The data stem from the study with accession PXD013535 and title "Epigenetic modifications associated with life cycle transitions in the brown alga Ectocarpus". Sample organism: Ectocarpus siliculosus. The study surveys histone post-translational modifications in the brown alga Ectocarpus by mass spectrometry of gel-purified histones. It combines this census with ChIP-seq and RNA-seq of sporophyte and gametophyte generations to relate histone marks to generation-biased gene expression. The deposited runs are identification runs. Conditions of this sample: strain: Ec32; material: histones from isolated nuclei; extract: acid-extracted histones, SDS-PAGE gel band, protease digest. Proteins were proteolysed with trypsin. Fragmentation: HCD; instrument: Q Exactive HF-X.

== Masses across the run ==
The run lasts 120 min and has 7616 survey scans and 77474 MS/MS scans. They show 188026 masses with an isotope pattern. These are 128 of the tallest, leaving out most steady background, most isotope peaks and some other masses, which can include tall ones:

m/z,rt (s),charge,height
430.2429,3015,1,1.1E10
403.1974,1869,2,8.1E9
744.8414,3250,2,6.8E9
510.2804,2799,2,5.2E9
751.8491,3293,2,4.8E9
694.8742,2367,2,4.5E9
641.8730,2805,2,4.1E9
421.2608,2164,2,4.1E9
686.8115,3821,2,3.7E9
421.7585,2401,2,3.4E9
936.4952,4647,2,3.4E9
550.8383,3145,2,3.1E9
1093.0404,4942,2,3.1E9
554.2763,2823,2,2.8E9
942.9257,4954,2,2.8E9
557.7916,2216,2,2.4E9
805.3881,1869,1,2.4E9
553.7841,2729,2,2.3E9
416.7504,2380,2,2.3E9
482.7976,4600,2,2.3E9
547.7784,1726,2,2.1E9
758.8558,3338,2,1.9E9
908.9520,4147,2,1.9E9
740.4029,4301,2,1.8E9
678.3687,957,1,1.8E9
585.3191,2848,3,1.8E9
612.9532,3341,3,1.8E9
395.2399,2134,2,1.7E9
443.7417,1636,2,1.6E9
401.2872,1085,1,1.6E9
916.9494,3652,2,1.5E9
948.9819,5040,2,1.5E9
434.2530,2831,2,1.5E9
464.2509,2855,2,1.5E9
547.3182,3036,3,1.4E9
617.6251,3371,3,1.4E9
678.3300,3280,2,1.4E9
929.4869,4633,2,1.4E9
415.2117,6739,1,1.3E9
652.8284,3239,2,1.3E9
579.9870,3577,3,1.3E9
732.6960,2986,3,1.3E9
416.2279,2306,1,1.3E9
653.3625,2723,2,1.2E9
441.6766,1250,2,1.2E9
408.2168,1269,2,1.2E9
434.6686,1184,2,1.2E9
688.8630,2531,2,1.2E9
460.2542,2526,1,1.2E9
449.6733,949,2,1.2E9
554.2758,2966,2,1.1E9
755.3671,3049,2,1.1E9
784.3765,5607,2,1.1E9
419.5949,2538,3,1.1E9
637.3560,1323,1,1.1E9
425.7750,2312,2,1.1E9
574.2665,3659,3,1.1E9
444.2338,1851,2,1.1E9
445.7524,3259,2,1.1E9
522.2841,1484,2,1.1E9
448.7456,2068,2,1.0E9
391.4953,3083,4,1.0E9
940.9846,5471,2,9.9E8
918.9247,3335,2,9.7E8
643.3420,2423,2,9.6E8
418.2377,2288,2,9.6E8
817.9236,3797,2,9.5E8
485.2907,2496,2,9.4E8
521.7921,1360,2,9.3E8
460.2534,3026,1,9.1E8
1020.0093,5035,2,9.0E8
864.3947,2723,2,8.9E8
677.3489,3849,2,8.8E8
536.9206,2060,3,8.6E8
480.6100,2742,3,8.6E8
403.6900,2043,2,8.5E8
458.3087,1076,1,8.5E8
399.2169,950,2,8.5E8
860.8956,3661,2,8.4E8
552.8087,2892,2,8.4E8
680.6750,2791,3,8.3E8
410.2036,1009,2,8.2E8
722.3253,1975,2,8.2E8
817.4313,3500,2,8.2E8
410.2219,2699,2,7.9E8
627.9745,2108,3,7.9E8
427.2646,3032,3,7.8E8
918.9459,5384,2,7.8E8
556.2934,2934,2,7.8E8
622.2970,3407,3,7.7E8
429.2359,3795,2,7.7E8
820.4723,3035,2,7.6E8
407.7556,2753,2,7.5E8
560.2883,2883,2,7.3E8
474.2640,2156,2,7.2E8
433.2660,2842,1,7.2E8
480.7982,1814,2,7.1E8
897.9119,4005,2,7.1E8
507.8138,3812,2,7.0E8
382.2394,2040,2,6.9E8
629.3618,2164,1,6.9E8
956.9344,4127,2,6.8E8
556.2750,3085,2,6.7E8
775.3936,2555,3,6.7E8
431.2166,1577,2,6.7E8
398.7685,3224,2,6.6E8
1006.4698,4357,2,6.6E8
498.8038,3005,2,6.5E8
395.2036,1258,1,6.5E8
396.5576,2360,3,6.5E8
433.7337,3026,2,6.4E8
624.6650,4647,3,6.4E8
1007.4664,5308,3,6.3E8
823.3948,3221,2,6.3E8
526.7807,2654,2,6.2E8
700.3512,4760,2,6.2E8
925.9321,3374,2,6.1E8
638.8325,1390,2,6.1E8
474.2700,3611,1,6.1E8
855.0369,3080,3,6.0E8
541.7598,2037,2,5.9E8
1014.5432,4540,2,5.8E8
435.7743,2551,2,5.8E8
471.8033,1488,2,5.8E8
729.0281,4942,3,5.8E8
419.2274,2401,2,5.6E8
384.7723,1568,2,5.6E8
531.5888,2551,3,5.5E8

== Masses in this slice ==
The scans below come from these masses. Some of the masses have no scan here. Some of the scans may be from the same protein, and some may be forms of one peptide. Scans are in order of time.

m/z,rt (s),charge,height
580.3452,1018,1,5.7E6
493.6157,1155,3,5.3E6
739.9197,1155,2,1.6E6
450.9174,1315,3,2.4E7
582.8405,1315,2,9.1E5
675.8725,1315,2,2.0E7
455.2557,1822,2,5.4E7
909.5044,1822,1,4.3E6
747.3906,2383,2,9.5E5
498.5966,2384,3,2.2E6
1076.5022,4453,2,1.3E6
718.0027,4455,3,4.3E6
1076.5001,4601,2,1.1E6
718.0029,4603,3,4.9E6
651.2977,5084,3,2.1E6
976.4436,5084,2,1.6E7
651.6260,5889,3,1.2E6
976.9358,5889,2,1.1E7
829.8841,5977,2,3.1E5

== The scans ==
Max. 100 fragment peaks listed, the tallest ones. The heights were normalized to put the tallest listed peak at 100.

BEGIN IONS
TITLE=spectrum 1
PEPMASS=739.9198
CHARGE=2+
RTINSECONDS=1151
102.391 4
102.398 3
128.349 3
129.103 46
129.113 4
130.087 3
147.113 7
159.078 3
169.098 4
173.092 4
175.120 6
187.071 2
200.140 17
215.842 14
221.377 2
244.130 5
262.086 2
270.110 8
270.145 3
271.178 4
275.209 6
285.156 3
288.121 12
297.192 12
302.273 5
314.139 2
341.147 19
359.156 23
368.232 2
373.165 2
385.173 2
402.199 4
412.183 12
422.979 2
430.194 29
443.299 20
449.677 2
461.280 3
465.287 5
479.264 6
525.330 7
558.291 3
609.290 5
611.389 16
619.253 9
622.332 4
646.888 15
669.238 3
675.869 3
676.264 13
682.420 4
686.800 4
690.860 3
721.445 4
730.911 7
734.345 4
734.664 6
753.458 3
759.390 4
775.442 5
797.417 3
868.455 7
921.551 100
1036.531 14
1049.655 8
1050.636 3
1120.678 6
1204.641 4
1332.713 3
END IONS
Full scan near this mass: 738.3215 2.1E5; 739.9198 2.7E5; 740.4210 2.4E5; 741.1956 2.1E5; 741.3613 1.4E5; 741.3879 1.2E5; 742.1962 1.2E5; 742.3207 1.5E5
Possible identities:
- ADTAAKPAAAPAPAKK 0.99
Source protein: ZNF598/HEL2 PAH domain-containing protein (Esi_0638_0005, D7G5E7)
Ion assignments: 129.103 (y1-H2O+) | 130.087 (y1-NH3+) | 147.113 (y1+) | 159.078 (a2+) | 169.098 (internal PA) | 173.092 (internal TA) | 187.071 (b2+) | 200.140 (internal AK) | 244.130 (internal TAA) | 270.110 (b3-H2O+) | 271.178 (internal AAK) | 275.209 (y2+) | 288.121 (b3+) | 297.192 (internal AKP) | 341.147 (b4-H2O+) | 359.156 (b4+) | 368.232 (internal AAKP) | 402.199 (a5+) | 412.183 (b5-H2O+) | 430.194 (b5+) | 443.299 (y4+) | 461.280 (y10++) | 479.264 (internal PAAAPA) | 525.330 (y11++) | 558.291 (b6+) | 611.389 (y6+) | 646.888 (y14++) | 682.420 (y7+) | 730.911 (prec-H2O++) | 753.458 (y8+) | 797.417 (b9+) | 868.455 (b10+) | 921.551 (y10+) | 1036.531 (b12+) | 1049.655 (y11+) | 1120.678 (y12+) | 1204.641 (b14+) | 1332.713 (b15+)

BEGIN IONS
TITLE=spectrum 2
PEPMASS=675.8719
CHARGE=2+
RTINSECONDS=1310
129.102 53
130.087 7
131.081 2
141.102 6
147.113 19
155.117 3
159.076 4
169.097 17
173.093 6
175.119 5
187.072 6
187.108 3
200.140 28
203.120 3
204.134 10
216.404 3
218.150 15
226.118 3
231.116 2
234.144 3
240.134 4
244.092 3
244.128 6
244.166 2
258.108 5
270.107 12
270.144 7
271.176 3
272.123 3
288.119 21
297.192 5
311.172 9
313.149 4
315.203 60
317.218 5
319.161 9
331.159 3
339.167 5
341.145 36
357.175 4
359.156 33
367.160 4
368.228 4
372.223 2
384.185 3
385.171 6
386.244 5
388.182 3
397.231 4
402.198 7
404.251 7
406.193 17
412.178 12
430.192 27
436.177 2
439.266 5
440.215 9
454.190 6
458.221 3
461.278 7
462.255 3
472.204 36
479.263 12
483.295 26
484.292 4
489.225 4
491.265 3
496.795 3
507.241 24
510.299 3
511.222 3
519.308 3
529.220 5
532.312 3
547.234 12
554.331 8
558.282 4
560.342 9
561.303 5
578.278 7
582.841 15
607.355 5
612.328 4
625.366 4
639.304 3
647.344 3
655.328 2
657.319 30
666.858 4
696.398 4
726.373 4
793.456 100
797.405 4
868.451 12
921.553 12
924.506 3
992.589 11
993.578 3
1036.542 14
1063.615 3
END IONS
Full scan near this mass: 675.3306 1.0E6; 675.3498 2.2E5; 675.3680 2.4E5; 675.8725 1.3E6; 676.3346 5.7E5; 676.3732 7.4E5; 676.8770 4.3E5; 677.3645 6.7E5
Relative to scan 1, the neutral mass is about 128.10 Da lighter. Shared peaks include that scan's b3+, b4+, b5+, b6+, b9+, b10+, b12+ and y1+. Moved by the same mass: scan 1's y4+ to 315.203 (y3+ here), y6+ to 483.295 (y5+ here), y7+ to 554.331 (y6+ here), y8+ to 625.366 (y7+ here), y10+ to 793.456 (y9+ here).
Possible identities:
- ADTAAKPAAAPAPAK 0.99
Source protein: ZNF598/HEL2 PAH domain-containing protein (Esi_0638_0005, D7G5E7)
Ion assignments: 129.102 (y1-H2O+) | 130.087 (y1-NH3+) | 141.102 (internal PA-CO) | 147.113 (y1+) | 159.076 (a2+) | 169.097 (internal PA) | 173.093 (internal TA) | 187.072 (b2+) | 200.140 (y2-H2O+) | 218.150 (y2+) | 226.118 (internal TAA-H2O) | 240.134 (internal PAA) | 244.128 (internal TAA) | 270.107 (b3-H2O+) | 271.176 (internal AAK) | 288.119 (b3+) | 297.192 (y3-H2O+) | 311.172 (internal PAAA) | 315.203 (y3+) | 331.159 (a4+) | 341.145 (b4-H2O+) | 359.156 (b4+) | 368.228 (y4-H2O+) | 372.223 (internal TAAK) | 386.244 (y4+) | 397.231 (y9++) | 402.198 (a5+) | 412.178 (b5-H2O+) | 430.192 (b5+) | 461.278 (y10++) | 479.263 (internal PAAAPA) | 483.295 (y5+) | 496.795 (y11++) | 532.312 (y12++) | 554.331 (y6+) | 558.282 (b6+) | 582.841 (y13++) | 625.366 (y7+) | 666.858 (prec-H2O++) | 696.398 (y8+) | 726.373 (b8+) | 793.456 (y9+) | 797.405 (b9+) | 868.451 (b10+) | 921.553 (y10+) | 992.589 (y11+) | 1036.542 (b12+) | 1063.615 (y12+)

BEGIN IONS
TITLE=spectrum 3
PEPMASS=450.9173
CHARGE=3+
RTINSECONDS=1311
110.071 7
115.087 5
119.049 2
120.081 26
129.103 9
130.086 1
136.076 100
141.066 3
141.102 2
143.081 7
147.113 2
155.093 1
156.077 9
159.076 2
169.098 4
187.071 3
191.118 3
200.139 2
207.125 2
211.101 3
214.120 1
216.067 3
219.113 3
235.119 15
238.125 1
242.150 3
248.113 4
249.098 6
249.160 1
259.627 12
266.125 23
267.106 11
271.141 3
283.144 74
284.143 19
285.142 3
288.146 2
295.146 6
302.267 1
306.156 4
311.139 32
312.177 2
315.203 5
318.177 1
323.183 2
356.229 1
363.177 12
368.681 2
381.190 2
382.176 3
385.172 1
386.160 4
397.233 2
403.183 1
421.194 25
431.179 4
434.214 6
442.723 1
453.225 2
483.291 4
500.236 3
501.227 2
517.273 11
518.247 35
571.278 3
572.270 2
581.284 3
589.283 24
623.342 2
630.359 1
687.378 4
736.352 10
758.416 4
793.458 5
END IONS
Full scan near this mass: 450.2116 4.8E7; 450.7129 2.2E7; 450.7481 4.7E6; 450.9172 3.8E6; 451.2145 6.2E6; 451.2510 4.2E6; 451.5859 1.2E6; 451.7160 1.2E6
The same neutral mass as scan 2, in a different charge state and at about the same time. The peaks in common include that scan's b2+, y1+, y3+, y5+, y9+ and y9++.
Possible identities:
- ADTAAKPAAAPAPAK 0.90
Source protein: ZNF598/HEL2 PAH domain-containing protein (Esi_0638_0005, D7G5E7)
Ion assignments: 129.103 (y1-H2O+) | 130.086 (y1-NH3+) | 147.113 (y1+) | 159.076 (a2+) | 187.071 (b2+) | 200.139 (y2-H2O+) | 242.150 (y5++) | 315.203 (y3+) | 397.233 (y9++) | 483.291 (y5+) | 793.458 (y9+)

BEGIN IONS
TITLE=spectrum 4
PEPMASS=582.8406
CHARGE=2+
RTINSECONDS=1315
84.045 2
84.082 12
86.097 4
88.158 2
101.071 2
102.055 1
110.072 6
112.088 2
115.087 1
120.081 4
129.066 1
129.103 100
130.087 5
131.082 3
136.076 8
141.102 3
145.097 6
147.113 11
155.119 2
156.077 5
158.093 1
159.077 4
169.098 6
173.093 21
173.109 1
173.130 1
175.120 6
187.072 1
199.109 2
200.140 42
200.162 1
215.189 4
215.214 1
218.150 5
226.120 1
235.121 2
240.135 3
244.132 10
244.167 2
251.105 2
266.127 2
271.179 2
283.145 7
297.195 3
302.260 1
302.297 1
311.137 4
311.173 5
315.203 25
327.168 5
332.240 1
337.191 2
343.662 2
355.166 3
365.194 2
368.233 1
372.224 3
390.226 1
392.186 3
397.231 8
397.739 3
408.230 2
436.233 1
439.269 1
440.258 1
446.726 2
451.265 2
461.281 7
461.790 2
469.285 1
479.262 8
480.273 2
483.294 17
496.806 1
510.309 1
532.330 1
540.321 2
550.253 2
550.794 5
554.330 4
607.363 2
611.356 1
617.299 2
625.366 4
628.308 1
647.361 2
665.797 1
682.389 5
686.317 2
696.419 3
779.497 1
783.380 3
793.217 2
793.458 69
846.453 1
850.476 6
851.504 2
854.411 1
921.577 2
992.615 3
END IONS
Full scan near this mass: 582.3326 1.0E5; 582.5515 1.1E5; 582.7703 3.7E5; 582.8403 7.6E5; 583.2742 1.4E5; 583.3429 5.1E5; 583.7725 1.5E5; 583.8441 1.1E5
Relative to scan 2, the neutral mass is about 186.06 Da lighter. The two peak together, so the shorter may have broken off the longer in the ion source. The peaks in common include scan 2's y2+, y3+, y5+, y6+, y7+, y9+, y9++ and y10++. Moved by the same mass: that scan's b4+ to 173.093 (b2+ here), b5+ to 244.132 (b3+ here), b6+ to 372.224 (b4+ here), b8+ to 540.321 (b6+ here), b9+ to 611.356 (b7+ here).
Possible identities:
- TAAKPAAAPAPAK 0.99
Source protein: ZNF598/HEL2 PAH domain-containing protein (Esi_0638_0005, D7G5E7)
Ion assignments: 84.082 (imm. K-NH3) | 129.103 (y1-H2O+) | 130.087 (y1-NH3+) | 145.097 (a2+) | 147.113 (y1+) | 173.093 (b2+) | 200.140 (y2-H2O+) | 218.150 (y2+) | 226.120 (b3-H2O+) | 240.135 (internal PAA) | 244.132 (b3+) | 271.179 (internal AAK) | 297.195 (y3-H2O+) | 311.173 (internal PAAA) | 315.203 (y3+) | 372.224 (b4+) | 390.226 (b9++) | 397.231 (y9++) | 451.265 (b5-H2O+) | 461.281 (y10++) | 479.262 (internal PAAAPA) | 483.294 (y5+) | 540.321 (b6+) | 554.330 (y6+) | 611.356 (b7+) | 625.366 (y7+) | 682.389 (b8+) | 793.458 (y9+) | 850.476 (b10+)

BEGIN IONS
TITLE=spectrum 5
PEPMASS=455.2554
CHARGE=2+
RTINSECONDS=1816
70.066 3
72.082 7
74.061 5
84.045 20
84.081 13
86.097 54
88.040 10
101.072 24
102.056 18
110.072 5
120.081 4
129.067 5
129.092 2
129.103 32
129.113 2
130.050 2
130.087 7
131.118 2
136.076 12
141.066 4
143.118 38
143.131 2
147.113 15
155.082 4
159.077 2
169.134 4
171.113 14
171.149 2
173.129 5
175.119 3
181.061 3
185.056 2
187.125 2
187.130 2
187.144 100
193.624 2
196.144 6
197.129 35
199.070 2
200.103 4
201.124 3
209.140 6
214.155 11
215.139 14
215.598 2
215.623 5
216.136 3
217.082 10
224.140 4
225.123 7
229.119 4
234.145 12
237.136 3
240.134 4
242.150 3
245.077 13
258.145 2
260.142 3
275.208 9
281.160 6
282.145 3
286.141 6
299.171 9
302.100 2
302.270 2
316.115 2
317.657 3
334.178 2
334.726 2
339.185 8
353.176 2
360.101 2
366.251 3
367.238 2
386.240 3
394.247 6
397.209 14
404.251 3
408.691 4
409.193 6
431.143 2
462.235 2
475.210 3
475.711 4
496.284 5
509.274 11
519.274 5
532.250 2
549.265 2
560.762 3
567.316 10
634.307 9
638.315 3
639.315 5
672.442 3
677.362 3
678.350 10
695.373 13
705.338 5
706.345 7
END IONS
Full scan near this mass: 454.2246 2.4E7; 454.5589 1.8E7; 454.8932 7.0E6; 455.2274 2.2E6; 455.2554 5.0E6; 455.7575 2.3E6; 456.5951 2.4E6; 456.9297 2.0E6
Possible identities:
- TLQAVYSK 0.99
Source protein: ZNF598/HEL2 PAH domain-containing protein (Esi_0638_0005, D7G5E7)
Ion assignments: 72.082 (imm. V) | 74.061 (a1+) | 84.045 (imm. Q-NH3) | 84.081 (imm. K-NH3) | 86.097 (imm. L/I) | 101.072 (imm. Q) | 129.103 (y1-H2O+) | 130.087 (y1-NH3+) | 136.076 (imm. Y) | 143.118 (internal AV-CO) | 147.113 (y1+) | 171.113 (internal AV) | 187.144 (a2+) | 197.129 (b2-H2O+) | 200.103 (internal QA) | 215.139 (b2+) | 216.136 (y2-H2O+) | 234.145 (y2+) | 334.178 (internal AVY) | 339.185 (y6-H2O++) | 397.209 (y3+) | 462.235 (internal QAVY) | 567.316 (y5+) | 677.362 (y6-H2O+) | 678.350 (y6-NH3+) | 695.373 (y6+)
Probably mixed in: QLGLDEADDEKK, 3+, precursor 454.22. Ions: 242.150 (b2+) | 275.208 (y2+) | 299.171 (b3+) | 404.251 (y3+) | 519.274 (y4+) | 634.307 (y5+) | 705.338 (y6+)

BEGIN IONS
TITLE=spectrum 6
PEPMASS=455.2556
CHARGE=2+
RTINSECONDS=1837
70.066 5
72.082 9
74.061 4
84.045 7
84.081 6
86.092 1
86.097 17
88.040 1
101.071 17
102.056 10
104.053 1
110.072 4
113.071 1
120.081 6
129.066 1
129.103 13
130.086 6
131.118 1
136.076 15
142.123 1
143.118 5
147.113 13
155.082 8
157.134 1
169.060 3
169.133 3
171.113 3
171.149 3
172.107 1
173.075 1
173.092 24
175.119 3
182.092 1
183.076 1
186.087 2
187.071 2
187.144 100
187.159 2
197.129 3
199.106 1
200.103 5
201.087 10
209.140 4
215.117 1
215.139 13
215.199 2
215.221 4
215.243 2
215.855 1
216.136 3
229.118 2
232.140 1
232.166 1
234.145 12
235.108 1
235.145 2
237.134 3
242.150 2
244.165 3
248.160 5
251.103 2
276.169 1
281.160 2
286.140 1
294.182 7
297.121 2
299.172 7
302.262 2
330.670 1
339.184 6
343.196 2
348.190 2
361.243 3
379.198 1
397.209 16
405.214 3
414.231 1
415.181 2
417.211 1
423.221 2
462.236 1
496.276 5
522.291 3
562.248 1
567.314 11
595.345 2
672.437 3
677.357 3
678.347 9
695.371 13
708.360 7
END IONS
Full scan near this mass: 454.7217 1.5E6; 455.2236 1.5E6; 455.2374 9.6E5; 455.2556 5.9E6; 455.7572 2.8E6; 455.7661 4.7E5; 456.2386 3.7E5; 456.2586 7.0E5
The same precursor as scan 5 and at about the same time. Recurring here: scan 5's b2+, y1+, y2+, y3+, y5+ and y6+.
Possible identities:
- TLQAVYSK 0.99
Source protein: ZNF598/HEL2 PAH domain-containing protein (Esi_0638_0005, D7G5E7)
Ion assignments: 72.082 (imm. V) | 74.061 (a1+) | 84.045 (imm. Q-NH3) | 84.081 (imm. K-NH3) | 86.097 (imm. L/I) | 101.071 (imm. Q) | 129.103 (y1-H2O+) | 130.086 (y1-NH3+) | 136.076 (imm. Y) | 143.118 (internal AV-CO) | 147.113 (y1+) | 171.113 (internal AV) | 172.107 (internal QA-CO) | 187.144 (a2+) | 197.129 (b2-H2O+) | 200.103 (internal QA) | 215.139 (b2+) | 216.136 (y2-H2O+) | 234.145 (y2+) | 242.150 (internal LQ) | 251.103 (internal YS) | 299.172 (internal QAV) | 339.184 (y6-H2O++) | 343.196 (b3+) | 348.190 (y6++) | 379.198 (y3-H2O+) | 397.209 (y3+) | 414.231 (b4+) | 462.236 (internal QAVY) | 496.276 (y4+) | 567.314 (y5+) | 677.357 (y6-H2O+) | 678.347 (y6-NH3+) | 695.371 (y6+)

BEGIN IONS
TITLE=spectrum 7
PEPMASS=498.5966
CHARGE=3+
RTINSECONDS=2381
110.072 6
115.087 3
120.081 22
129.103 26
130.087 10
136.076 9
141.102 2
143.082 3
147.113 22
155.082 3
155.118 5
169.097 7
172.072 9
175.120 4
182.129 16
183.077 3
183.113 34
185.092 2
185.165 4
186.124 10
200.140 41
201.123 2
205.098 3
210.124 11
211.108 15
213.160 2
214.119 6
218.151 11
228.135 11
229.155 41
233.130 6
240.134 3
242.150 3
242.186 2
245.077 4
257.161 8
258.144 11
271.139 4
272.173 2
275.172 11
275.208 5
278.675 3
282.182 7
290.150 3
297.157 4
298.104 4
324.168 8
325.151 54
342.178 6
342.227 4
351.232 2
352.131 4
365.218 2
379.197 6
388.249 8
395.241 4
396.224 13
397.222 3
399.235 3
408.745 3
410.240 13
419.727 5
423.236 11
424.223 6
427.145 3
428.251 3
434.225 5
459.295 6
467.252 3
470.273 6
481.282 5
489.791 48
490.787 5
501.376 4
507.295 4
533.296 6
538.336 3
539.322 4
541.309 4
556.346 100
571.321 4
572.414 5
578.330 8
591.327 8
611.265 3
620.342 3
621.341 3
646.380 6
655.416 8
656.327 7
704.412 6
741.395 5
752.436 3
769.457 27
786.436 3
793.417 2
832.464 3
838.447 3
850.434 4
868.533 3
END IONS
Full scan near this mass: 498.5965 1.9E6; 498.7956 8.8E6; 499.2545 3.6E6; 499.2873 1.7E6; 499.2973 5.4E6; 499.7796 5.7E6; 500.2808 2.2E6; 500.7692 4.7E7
Possible identities:
- KAGAAAADPYAFAAAK 0.99
Source protein: ZNF598/HEL2 PAH domain-containing protein (Esi_0638_0005, D7G5E7)
Ion assignments: 120.081 (imm. F) | 129.103 (y1-H2O+) | 130.087 (y1-NH3+) | 136.076 (imm. Y) | 147.113 (y1+) | 182.129 (b2-H2O+) | 183.113 (b2-NH3+) | 200.140 (b2+) | 201.123 (y2-NH3+) | 214.119 (internal AAA) | 218.151 (y2+) | 240.134 (b3-NH3+) | 257.161 (b3+) | 271.139 (internal AGAA) | 290.150 (internal AFA) | 399.235 (b5+) | 419.727 (y8++) | 470.273 (b6+) | 507.295 (y5+) | 541.309 (b7+) | 578.330 (y6+) | 741.395 (y7+) | 838.447 (y8+)
Probably mixed in: QVNVPALQK, 2+, precursor 498.80. Ions: 228.135 (b2+) | 275.172 (y2+) | 342.178 (b3+) | 459.295 (y4+) | 556.346 (y5+) | 655.416 (y6+) | 769.457 (y7+)

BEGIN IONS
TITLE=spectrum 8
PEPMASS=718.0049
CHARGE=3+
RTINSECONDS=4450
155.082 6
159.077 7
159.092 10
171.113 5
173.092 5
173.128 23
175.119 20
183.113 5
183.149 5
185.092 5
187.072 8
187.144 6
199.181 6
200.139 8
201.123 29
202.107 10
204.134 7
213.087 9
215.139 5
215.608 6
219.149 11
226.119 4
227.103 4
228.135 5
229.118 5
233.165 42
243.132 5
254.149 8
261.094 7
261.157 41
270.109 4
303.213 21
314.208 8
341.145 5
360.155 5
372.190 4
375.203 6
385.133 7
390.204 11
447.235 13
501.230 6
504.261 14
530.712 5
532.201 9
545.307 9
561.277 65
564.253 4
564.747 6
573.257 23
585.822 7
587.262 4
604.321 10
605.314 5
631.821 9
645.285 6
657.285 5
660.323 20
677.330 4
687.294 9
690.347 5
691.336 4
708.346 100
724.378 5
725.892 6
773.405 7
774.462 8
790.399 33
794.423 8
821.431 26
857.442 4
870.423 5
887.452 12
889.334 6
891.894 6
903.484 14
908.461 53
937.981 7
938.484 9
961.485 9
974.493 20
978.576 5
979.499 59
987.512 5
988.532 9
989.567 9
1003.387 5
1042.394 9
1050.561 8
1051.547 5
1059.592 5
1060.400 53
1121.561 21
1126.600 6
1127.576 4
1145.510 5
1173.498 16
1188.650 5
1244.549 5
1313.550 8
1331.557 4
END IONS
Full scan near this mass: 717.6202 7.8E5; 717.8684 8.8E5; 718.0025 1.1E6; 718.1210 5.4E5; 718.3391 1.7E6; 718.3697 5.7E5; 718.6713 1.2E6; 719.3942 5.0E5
Possible identities:
- AKN(deam)GEGESDGGGIASLFGGWGGK 0.90
Source protein: ZNF598/HEL2 PAH domain-containing protein (Esi_0638_0005, D7G5E7)
Ion assignments: 159.077 (internal AS) | 159.092 (imm. W) | 171.113 (internal GI) | 173.128 (internal SL-CO) | 183.113 (b2-NH3+) | 187.072 (internal GE) | 200.139 (b2+) | 201.123 (internal SL) | 204.134 (y2+) | 215.608 (y4-NH3++) | 228.135 (internal GGI) | 261.157 (y3+) | 372.190 (b4+) | 375.203 (internal LFGG) | 447.235 (y4+) | 501.230 (b5+) | 504.261 (y5+) | 530.712 (b12++) | 561.277 (y6+) | 657.285 (b15-H2O++) | 687.294 (b7+) | 708.346 (y7+) | 821.431 (y8+) | 908.461 (y9+) | 961.485 (y10-H2O+) | 979.499 (y10+) | 1003.387 (b11+) | 1145.510 (a13+) | 1173.498 (b13+) | 1244.549 (b14+) | 1313.550 (b15-H2O+)

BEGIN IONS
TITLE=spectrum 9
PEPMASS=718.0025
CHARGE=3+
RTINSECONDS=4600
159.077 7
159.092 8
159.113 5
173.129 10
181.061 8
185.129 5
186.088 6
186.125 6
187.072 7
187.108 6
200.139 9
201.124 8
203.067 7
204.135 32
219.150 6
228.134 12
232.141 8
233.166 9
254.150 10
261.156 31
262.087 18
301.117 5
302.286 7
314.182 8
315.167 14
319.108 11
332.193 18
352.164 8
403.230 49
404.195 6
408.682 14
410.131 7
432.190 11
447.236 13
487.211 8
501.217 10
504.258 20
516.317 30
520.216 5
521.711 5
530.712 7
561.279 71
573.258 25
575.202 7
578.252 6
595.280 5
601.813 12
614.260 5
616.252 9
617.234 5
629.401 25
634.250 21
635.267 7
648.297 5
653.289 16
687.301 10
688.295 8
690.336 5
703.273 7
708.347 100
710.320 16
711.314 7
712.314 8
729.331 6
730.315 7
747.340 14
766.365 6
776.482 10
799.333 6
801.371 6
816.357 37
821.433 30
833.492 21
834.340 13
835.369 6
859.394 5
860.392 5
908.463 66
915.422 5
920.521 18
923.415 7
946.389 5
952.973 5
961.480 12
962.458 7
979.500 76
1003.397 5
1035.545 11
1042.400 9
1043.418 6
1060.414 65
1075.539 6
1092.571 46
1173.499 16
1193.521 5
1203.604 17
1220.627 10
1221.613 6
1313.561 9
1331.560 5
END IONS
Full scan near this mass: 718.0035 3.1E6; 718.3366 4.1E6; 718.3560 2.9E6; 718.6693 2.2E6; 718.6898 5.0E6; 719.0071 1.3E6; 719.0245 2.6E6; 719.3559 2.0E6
The same precursor as scan 8, but 3 min later. Recurring here: scan 8's y3+, y4+, y5+, y6+, y7+, y8+, y9+ and y10+.
Possible identities:
- AKN(deam)GEGESDGGGIASLFGGWGGK 0.90
Source protein: ZNF598/HEL2 PAH domain-containing protein (Esi_0638_0005, D7G5E7)
Ion assignments: 159.077 (internal AS) | 159.092 (imm. W) | 173.129 (internal SL-CO) | 185.129 (internal IA) | 186.125 (y2-H2O+) | 187.072 (internal GE) | 187.108 (y2-NH3+) | 200.139 (b2+) | 201.124 (internal SL) | 203.067 (internal SD) | 204.135 (y2+) | 228.134 (internal GGI) | 261.156 (y3+) | 315.167 (b3+) | 447.236 (y4+) | 504.258 (y5+) | 521.711 (b12-H2O++) | 530.712 (b12++) | 561.279 (y6+) | 578.252 (b13-H2O++) | 614.260 (b14-NH3++) | 687.301 (b7+) | 708.347 (y7+) | 816.357 (b18-NH3++) | 821.433 (y8+) | 908.463 (y9+) | 979.500 (y10+) | 1003.397 (b11+) | 1042.400 (b12-H2O+) | 1060.414 (b12+) | 1173.499 (b13+) | 1313.561 (b15-H2O+) | 1331.560 (b15+)

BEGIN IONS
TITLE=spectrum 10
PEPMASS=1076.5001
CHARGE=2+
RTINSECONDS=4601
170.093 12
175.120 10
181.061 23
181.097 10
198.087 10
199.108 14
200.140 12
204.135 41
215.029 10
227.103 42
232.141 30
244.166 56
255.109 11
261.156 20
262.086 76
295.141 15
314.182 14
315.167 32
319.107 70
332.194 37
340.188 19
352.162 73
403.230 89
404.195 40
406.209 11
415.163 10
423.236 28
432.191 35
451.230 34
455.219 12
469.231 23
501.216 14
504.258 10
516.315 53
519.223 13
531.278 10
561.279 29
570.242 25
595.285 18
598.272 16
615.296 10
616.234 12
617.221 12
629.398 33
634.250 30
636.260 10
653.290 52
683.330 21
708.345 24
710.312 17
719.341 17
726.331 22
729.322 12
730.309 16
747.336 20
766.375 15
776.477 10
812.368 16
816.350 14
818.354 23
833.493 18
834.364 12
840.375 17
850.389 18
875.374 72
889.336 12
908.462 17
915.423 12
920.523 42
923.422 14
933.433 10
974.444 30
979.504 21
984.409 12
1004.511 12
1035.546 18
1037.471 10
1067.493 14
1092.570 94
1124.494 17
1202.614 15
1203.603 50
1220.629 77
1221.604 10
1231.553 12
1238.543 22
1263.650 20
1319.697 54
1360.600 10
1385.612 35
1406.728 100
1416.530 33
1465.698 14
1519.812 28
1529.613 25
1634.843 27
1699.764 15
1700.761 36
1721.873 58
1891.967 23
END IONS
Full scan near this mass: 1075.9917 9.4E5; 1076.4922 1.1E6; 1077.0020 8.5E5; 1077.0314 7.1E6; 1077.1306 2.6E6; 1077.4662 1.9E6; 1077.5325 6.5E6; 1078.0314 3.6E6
The same neutral mass as scan 9, in a different charge state and at about the same time. Recurring here: scan 9's b3+, y2+, y3+, y5+, y6+, y7+, y9+ and y10+.
Possible identities:
- AKN(deam)GEGESDGGGIASLFGGWGGK 0.80
Source protein: ZNF598/HEL2 PAH domain-containing protein (Esi_0638_0005, D7G5E7), if the peptide is right
Ion assignments: 200.140 (b2+) | 204.135 (y2+) | 261.156 (y3+) | 315.167 (b3+) | 504.258 (y5+) | 561.279 (y6+) | 708.345 (y7+) | 908.462 (y9+) | 979.504 (y10+) | 1067.493 (prec-H2O++) | 1263.650 (y14+) | 1465.698 (y16+)

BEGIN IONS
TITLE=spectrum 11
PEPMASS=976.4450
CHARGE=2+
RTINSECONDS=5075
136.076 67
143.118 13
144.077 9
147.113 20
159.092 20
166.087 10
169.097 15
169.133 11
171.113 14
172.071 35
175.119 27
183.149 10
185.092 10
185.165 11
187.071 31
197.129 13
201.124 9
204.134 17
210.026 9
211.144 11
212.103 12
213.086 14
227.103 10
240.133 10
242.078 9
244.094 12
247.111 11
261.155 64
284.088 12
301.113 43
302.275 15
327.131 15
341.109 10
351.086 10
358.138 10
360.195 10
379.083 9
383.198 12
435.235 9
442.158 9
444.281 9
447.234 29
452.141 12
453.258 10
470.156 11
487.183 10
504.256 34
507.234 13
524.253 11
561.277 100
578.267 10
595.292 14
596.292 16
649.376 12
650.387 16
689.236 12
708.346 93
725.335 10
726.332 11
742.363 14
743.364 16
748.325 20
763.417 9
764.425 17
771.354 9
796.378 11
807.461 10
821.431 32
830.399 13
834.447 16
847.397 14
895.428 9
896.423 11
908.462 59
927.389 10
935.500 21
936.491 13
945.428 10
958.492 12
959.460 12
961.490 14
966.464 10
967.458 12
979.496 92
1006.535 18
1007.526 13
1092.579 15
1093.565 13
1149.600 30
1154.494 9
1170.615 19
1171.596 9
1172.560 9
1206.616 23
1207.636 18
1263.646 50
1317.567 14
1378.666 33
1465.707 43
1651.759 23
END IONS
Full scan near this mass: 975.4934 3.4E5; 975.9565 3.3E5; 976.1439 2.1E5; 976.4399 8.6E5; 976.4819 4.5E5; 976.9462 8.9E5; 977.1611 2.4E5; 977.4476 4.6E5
Relative to scan 9, this peptide measures about 200.11 Da lighter. The peaks in common include scan 9's y3+, y4+, y5+, y6+, y7+, y8+, y9+ and y10+. Moved by the same mass: scan 9's b7+ to 487.183 (b5+ here).
Possible identities:
- NGEGESDGGGIASLFGGWGGK 0.99
Source protein: ZNF598/HEL2 PAH domain-containing protein (Esi_0638_0005, D7G5E7)
Ion assignments: 143.118 (internal GI-CO) | 144.077 (a2+) | 147.113 (y1+) | 159.092 (imm. W) | 171.113 (internal GI) | 172.071 (b2+) | 187.071 (internal GE) | 201.124 (internal SL) | 204.134 (y2+) | 244.094 (internal GEG) | 261.155 (y3+) | 284.088 (b3-NH3+) | 301.113 (b3+) | 341.109 (b4-NH3+) | 358.138 (b4+) | 447.234 (y4+) | 470.156 (b5-NH3+) | 487.183 (b5+) | 504.256 (y5+) | 561.277 (y6+) | 689.236 (b7+) | 708.346 (y7+) | 821.431 (y8+) | 908.462 (y9+) | 961.490 (y10-H2O+) | 979.496 (y10+) | 1092.579 (y11+) | 1149.600 (y12+) | 1206.616 (y13+) | 1263.646 (y14+) | 1378.666 (y15+) | 1465.707 (y16+) | 1651.759 (y18+)

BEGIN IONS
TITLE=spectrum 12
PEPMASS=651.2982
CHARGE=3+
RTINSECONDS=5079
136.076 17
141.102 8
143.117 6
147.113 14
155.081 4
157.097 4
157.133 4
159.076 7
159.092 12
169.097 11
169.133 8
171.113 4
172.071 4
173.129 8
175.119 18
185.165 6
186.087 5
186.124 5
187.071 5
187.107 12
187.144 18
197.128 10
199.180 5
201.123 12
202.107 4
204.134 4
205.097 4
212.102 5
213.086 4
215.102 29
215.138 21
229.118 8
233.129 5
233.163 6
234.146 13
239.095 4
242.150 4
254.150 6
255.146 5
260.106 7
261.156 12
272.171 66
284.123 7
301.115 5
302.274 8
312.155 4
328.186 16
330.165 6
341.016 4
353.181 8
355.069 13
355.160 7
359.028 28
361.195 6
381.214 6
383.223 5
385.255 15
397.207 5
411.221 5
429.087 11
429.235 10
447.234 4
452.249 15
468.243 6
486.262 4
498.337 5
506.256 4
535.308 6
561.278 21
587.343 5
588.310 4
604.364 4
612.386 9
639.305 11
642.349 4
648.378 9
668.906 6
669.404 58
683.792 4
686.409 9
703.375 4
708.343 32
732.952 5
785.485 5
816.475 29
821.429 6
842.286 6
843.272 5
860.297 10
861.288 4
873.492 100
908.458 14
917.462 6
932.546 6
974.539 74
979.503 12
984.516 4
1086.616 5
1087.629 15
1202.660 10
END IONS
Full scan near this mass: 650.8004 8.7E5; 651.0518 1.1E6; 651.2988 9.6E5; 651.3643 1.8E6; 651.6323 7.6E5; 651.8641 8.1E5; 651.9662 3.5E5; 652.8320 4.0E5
The same neutral mass as scan 11, in a different charge state and at about the same time. The peaks in common include scan 11's y2+, y3+, y4+, y6+, y7+, y8+, y9+ and y10+.
Possible identities:
- NGEGESDGGGIASLFGGWGGK 0.99
Source protein: ZNF598/HEL2 PAH domain-containing protein (Esi_0638_0005, D7G5E7)
Ion assignments: 147.113 (y1+) | 159.092 (imm. W) | 172.071 (b2+) | 186.124 (y2-H2O+) | 187.107 (y2-NH3+) | 204.134 (y2+) | 261.156 (y3+) | 301.115 (b3+) | 411.221 (y8++) | 447.234 (y4+) | 561.278 (y6+) | 708.343 (y7+) | 821.429 (y8+) | 842.286 (b10-H2O+) | 843.272 (b10-NH3+) | 860.297 (b10+) | 908.458 (y9+) | 979.503 (y10+)
Probably mixed in: VDLTGFGNLIPR, 2+, precursor 651.36. Ions: 175.119 (y1+) | 215.102 (b2+) | 272.171 (y2+) | 328.186 (b3+) | 385.255 (y3+) | 429.235 (b4+) | 498.337 (y4+) | 612.386 (y5+) | 669.404 (y6+) | 816.475 (y7+) | 873.492 (y8+) | 974.539 (y9+) | 1087.629 (y10+)

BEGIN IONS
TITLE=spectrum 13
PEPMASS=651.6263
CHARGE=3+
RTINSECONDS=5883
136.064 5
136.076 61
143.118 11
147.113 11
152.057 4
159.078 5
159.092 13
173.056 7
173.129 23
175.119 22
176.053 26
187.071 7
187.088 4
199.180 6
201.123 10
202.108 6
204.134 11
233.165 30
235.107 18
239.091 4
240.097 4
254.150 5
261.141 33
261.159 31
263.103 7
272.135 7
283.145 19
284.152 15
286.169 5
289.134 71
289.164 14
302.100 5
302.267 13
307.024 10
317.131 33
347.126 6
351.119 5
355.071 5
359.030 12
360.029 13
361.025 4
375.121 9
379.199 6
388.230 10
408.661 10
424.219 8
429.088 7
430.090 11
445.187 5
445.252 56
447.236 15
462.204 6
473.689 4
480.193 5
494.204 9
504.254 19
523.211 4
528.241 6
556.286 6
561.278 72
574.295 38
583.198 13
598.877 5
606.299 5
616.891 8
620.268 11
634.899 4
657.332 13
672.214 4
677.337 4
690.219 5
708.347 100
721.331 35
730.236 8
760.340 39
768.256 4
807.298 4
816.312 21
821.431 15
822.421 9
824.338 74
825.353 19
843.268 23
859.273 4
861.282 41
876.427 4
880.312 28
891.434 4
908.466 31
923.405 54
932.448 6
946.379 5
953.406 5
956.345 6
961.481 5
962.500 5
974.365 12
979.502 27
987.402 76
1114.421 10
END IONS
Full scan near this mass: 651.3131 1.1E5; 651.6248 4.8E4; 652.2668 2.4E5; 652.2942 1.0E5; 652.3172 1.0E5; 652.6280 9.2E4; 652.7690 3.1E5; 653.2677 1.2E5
Relative to scan 11, this peptide measures about 0.98 Da heavier. Shared peaks include that scan's y3+, y4+, y5+, y6+, y7+, y8+, y9+ and y10+. Moved by the same mass: that scan's b2+ to 173.056, b3+ to 302.100, b7+ to 690.219.
Possible identities:
- N(deam)GEGESDGGGIASLFGGWGGK 0.98
Source protein: ZNF598/HEL2 PAH domain-containing protein (Esi_0638_0005, D7G5E7)
Ion assignments: 147.113 (y1+) | 159.092 (imm. W) | 173.056 (b2+) | 204.134 (y2+) | 261.159 (y3+) | 302.100 (b3+) | 447.236 (y4+) | 504.254 (y5+) | 561.278 (y6+) | 672.214 (b7-H2O+) | 690.219 (b7+) | 708.347 (y7+) | 821.431 (y8+) | 843.268 (b10-H2O+) | 861.282 (b10+) | 891.434 (y9-NH3+) | 908.466 (y9+) | 946.379 (a11+) | 956.345 (b11-H2O+) | 961.481 (y10-H2O+) | 974.365 (b11+) | 979.502 (y10+) | 1114.421 (b13-H2O+)

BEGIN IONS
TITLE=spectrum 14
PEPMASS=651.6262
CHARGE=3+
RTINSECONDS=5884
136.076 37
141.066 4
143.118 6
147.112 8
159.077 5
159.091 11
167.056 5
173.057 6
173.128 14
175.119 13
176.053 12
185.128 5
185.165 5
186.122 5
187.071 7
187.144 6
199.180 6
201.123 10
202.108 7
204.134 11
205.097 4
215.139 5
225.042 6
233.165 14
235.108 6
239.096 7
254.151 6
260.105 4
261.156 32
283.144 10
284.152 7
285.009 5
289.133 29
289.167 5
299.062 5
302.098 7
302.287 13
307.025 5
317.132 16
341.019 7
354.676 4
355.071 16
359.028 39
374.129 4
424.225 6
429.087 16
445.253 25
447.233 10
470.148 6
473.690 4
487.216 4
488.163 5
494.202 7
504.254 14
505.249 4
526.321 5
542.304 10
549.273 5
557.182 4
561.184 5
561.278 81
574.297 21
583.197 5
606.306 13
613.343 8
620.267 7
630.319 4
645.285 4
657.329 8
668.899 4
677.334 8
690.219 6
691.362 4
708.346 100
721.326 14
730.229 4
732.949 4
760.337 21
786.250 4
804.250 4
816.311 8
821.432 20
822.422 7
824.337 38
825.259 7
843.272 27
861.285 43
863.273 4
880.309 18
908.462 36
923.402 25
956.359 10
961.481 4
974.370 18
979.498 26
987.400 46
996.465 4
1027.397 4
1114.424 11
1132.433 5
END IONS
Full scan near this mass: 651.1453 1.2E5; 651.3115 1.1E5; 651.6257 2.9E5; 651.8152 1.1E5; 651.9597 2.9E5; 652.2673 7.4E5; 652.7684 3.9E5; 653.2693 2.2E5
Same precursor as scan 13 and at about the same time. The peaks in common include scan 13's y3+, y4+, y5+, y6+, y7+, y8+, y9+ and y10+.
Possible identities:
- N(deam)GEGESDGGGIASLFGGWGGK 0.99
Source protein: ZNF598/HEL2 PAH domain-containing protein (Esi_0638_0005, D7G5E7)
Ion assignments: 141.066 (internal AS-H2O) | 147.112 (y1+) | 159.077 (internal AS) | 159.091 (imm. W) | 173.057 (b2+) | 173.128 (internal SL-CO) | 185.128 (internal IA) | 186.122 (y2-H2O+) | 187.071 (internal GE) | 201.123 (internal SL) | 204.134 (y2+) | 205.097 (internal FG) | 261.156 (y3+) | 302.098 (b3+) | 354.676 (y7++) | 447.233 (y4+) | 470.148 (b5-H2O+) | 488.163 (b5+) | 504.254 (y5+) | 557.182 (b6-H2O+) | 561.278 (y6+) | 690.219 (b7+) | 708.346 (y7+) | 786.250 (b9-H2O+) | 821.432 (y8+) | 843.272 (b10-H2O+) | 861.285 (b10+) | 908.462 (y9+) | 956.359 (b11-H2O+) | 961.481 (y10-H2O+) | 974.370 (b11+) | 979.498 (y10+) | 1027.397 (b12-H2O+) | 1114.424 (b13-H2O+) | 1132.433 (b13+)

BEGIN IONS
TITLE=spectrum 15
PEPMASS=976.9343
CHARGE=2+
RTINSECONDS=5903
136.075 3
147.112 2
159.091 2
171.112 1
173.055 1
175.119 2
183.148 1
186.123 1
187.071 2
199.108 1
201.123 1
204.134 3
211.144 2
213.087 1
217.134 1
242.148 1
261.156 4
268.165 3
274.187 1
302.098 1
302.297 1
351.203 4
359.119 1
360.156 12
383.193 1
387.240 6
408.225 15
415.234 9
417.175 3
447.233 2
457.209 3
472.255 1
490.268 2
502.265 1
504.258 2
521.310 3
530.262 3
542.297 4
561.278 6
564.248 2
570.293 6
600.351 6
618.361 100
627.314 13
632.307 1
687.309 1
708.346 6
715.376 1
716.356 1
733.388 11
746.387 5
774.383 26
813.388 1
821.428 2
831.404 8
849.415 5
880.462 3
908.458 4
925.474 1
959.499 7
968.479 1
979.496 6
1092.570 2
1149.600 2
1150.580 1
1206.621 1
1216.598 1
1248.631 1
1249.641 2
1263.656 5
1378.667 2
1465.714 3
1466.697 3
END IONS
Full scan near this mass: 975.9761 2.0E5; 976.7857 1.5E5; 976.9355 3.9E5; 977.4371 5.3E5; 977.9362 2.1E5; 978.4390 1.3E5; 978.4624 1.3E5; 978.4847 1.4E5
Same neutral mass as scan 14, at another charge and at about the same time. Recurring here: that scan's y3+, y4+, y5+, y6+, y7+, y8+, y9+ and y10+.
Possible identities:
- N(deam)GEGESDGGGIASLFGGWGGK 0.98
Source protein: ZNF598/HEL2 PAH domain-containing protein (Esi_0638_0005, D7G5E7)
Ion assignments: 147.112 (y1+) | 159.091 (imm. W) | 173.055 (b2+) | 186.123 (y2-H2O+) | 204.134 (y2+) | 261.156 (y3+) | 302.098 (b3+) | 359.119 (b4+) | 447.233 (y4+) | 504.258 (y5+) | 561.278 (y6+) | 708.346 (y7+) | 821.428 (y8+) | 908.458 (y9+) | 979.496 (y10+) | 1092.570 (y11+) | 1149.600 (y12+) | 1206.621 (y13+) | 1263.656 (y14+) | 1378.667 (y15+) | 1465.714 (y16+)

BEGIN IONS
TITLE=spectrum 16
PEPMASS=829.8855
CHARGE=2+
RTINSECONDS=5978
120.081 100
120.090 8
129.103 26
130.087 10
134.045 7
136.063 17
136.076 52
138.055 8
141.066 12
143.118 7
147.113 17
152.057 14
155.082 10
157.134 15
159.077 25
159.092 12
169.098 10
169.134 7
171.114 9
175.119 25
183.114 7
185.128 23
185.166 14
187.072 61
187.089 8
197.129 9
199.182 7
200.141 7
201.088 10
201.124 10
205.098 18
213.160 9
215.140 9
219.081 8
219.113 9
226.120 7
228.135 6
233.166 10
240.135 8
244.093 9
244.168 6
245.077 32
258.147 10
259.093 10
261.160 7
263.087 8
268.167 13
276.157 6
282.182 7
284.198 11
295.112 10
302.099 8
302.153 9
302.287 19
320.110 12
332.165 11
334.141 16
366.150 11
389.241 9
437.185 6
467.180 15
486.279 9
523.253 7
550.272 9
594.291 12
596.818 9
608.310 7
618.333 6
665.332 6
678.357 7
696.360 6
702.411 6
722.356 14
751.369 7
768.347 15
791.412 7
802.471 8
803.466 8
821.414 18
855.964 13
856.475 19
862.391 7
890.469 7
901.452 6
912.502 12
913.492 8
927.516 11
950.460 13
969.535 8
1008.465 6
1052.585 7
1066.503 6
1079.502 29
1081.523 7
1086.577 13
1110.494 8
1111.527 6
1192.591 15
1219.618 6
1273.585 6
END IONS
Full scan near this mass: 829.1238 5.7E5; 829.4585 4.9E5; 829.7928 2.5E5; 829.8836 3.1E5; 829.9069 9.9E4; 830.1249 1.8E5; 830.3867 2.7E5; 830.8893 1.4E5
Possible identities:
- APVYYAGVEELFGED 0.99
Source protein: ZNF598/HEL2 PAH domain-containing protein (Esi_0638_0005, D7G5E7)
Ion assignments: 120.081 (imm. F) | 134.045 (y1+) | 136.076 (imm. Y) | 169.098 (b2+) | 228.135 (internal AGV) | 245.077 (y2-H2O+) | 263.087 (y2+) | 268.167 (b3+) | 302.099 (y3-H2O+) | 320.110 (y3+) | 334.141 (internal FGE) | 467.180 (y4+) | 523.253 (internal PVYY) | 594.291 (b5+) | 665.332 (b6+) | 722.356 (b7+) | 821.414 (b8+) | 950.460 (b9+) | 1079.502 (b10+) | 1192.591 (b11+)

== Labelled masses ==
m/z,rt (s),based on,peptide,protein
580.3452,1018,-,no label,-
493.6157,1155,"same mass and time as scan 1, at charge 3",ADTAAKPAAAPAPAKK,ZNF598/HEL2 PAH domain-containing protein (D7G5E7)
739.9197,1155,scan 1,ADTAAKPAAAPAPAKK,ZNF598/HEL2 PAH domain-containing protein (D7G5E7)
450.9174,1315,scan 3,ADTAAKPAAAPAPAK,ZNF598/HEL2 PAH domain-containing protein (D7G5E7)
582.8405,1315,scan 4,TAAKPAAAPAPAK,ZNF598/HEL2 PAH domain-containing protein (D7G5E7)
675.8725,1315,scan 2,ADTAAKPAAAPAPAK,ZNF598/HEL2 PAH domain-containing protein (D7G5E7)
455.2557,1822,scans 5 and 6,TLQAVYSK,ZNF598/HEL2 PAH domain-containing protein (D7G5E7)
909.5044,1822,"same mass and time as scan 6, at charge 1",TLQAVYSK,ZNF598/HEL2 PAH domain-containing protein (D7G5E7)
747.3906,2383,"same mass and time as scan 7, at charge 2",KAGAAAADPYAFAAAK,ZNF598/HEL2 PAH domain-containing protein (D7G5E7)
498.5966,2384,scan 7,KAGAAAADPYAFAAAK,ZNF598/HEL2 PAH domain-containing protein (D7G5E7)
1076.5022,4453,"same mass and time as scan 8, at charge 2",AKN(deam)GEGESDGGGIASLFGGWGGK,ZNF598/HEL2 PAH domain-containing protein (D7G5E7)
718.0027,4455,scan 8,AKN(deam)GEGESDGGGIASLFGGWGGK,ZNF598/HEL2 PAH domain-containing protein (D7G5E7)
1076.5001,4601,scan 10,AKN(deam)GEGESDGGGIASLFGGWGGK (uncertain),"ZNF598/HEL2 PAH domain-containing protein (D7G5E7), if the peptide is right"
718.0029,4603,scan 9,AKN(deam)GEGESDGGGIASLFGGWGGK,ZNF598/HEL2 PAH domain-containing protein (D7G5E7)
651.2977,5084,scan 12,NGEGESDGGGIASLFGGWGGK,ZNF598/HEL2 PAH domain-containing protein (D7G5E7)
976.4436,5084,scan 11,NGEGESDGGGIASLFGGWGGK,ZNF598/HEL2 PAH domain-containing protein (D7G5E7)
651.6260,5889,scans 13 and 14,N(deam)GEGESDGGGIASLFGGWGGK,ZNF598/HEL2 PAH domain-containing protein (D7G5E7)
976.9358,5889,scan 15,N(deam)GEGESDGGGIASLFGGWGGK,ZNF598/HEL2 PAH domain-containing protein (D7G5E7)
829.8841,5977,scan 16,APVYYAGVEELFGED,ZNF598/HEL2 PAH domain-containing protein (D7G5E7)

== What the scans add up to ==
- Scans 1, 2, 3, 4, 5, 6, 7, 8, 9, 11, 12, 13, 14, 15 and 16: 8 peptides of ZNF598/HEL2 PAH domain-containing protein (Esi_0638_0005, D7G5E7). These scans cover residues 823-837, 858-865, 869-891, 894-909 and 921-936 of its 1003 residues. Scan 10 may belong here too.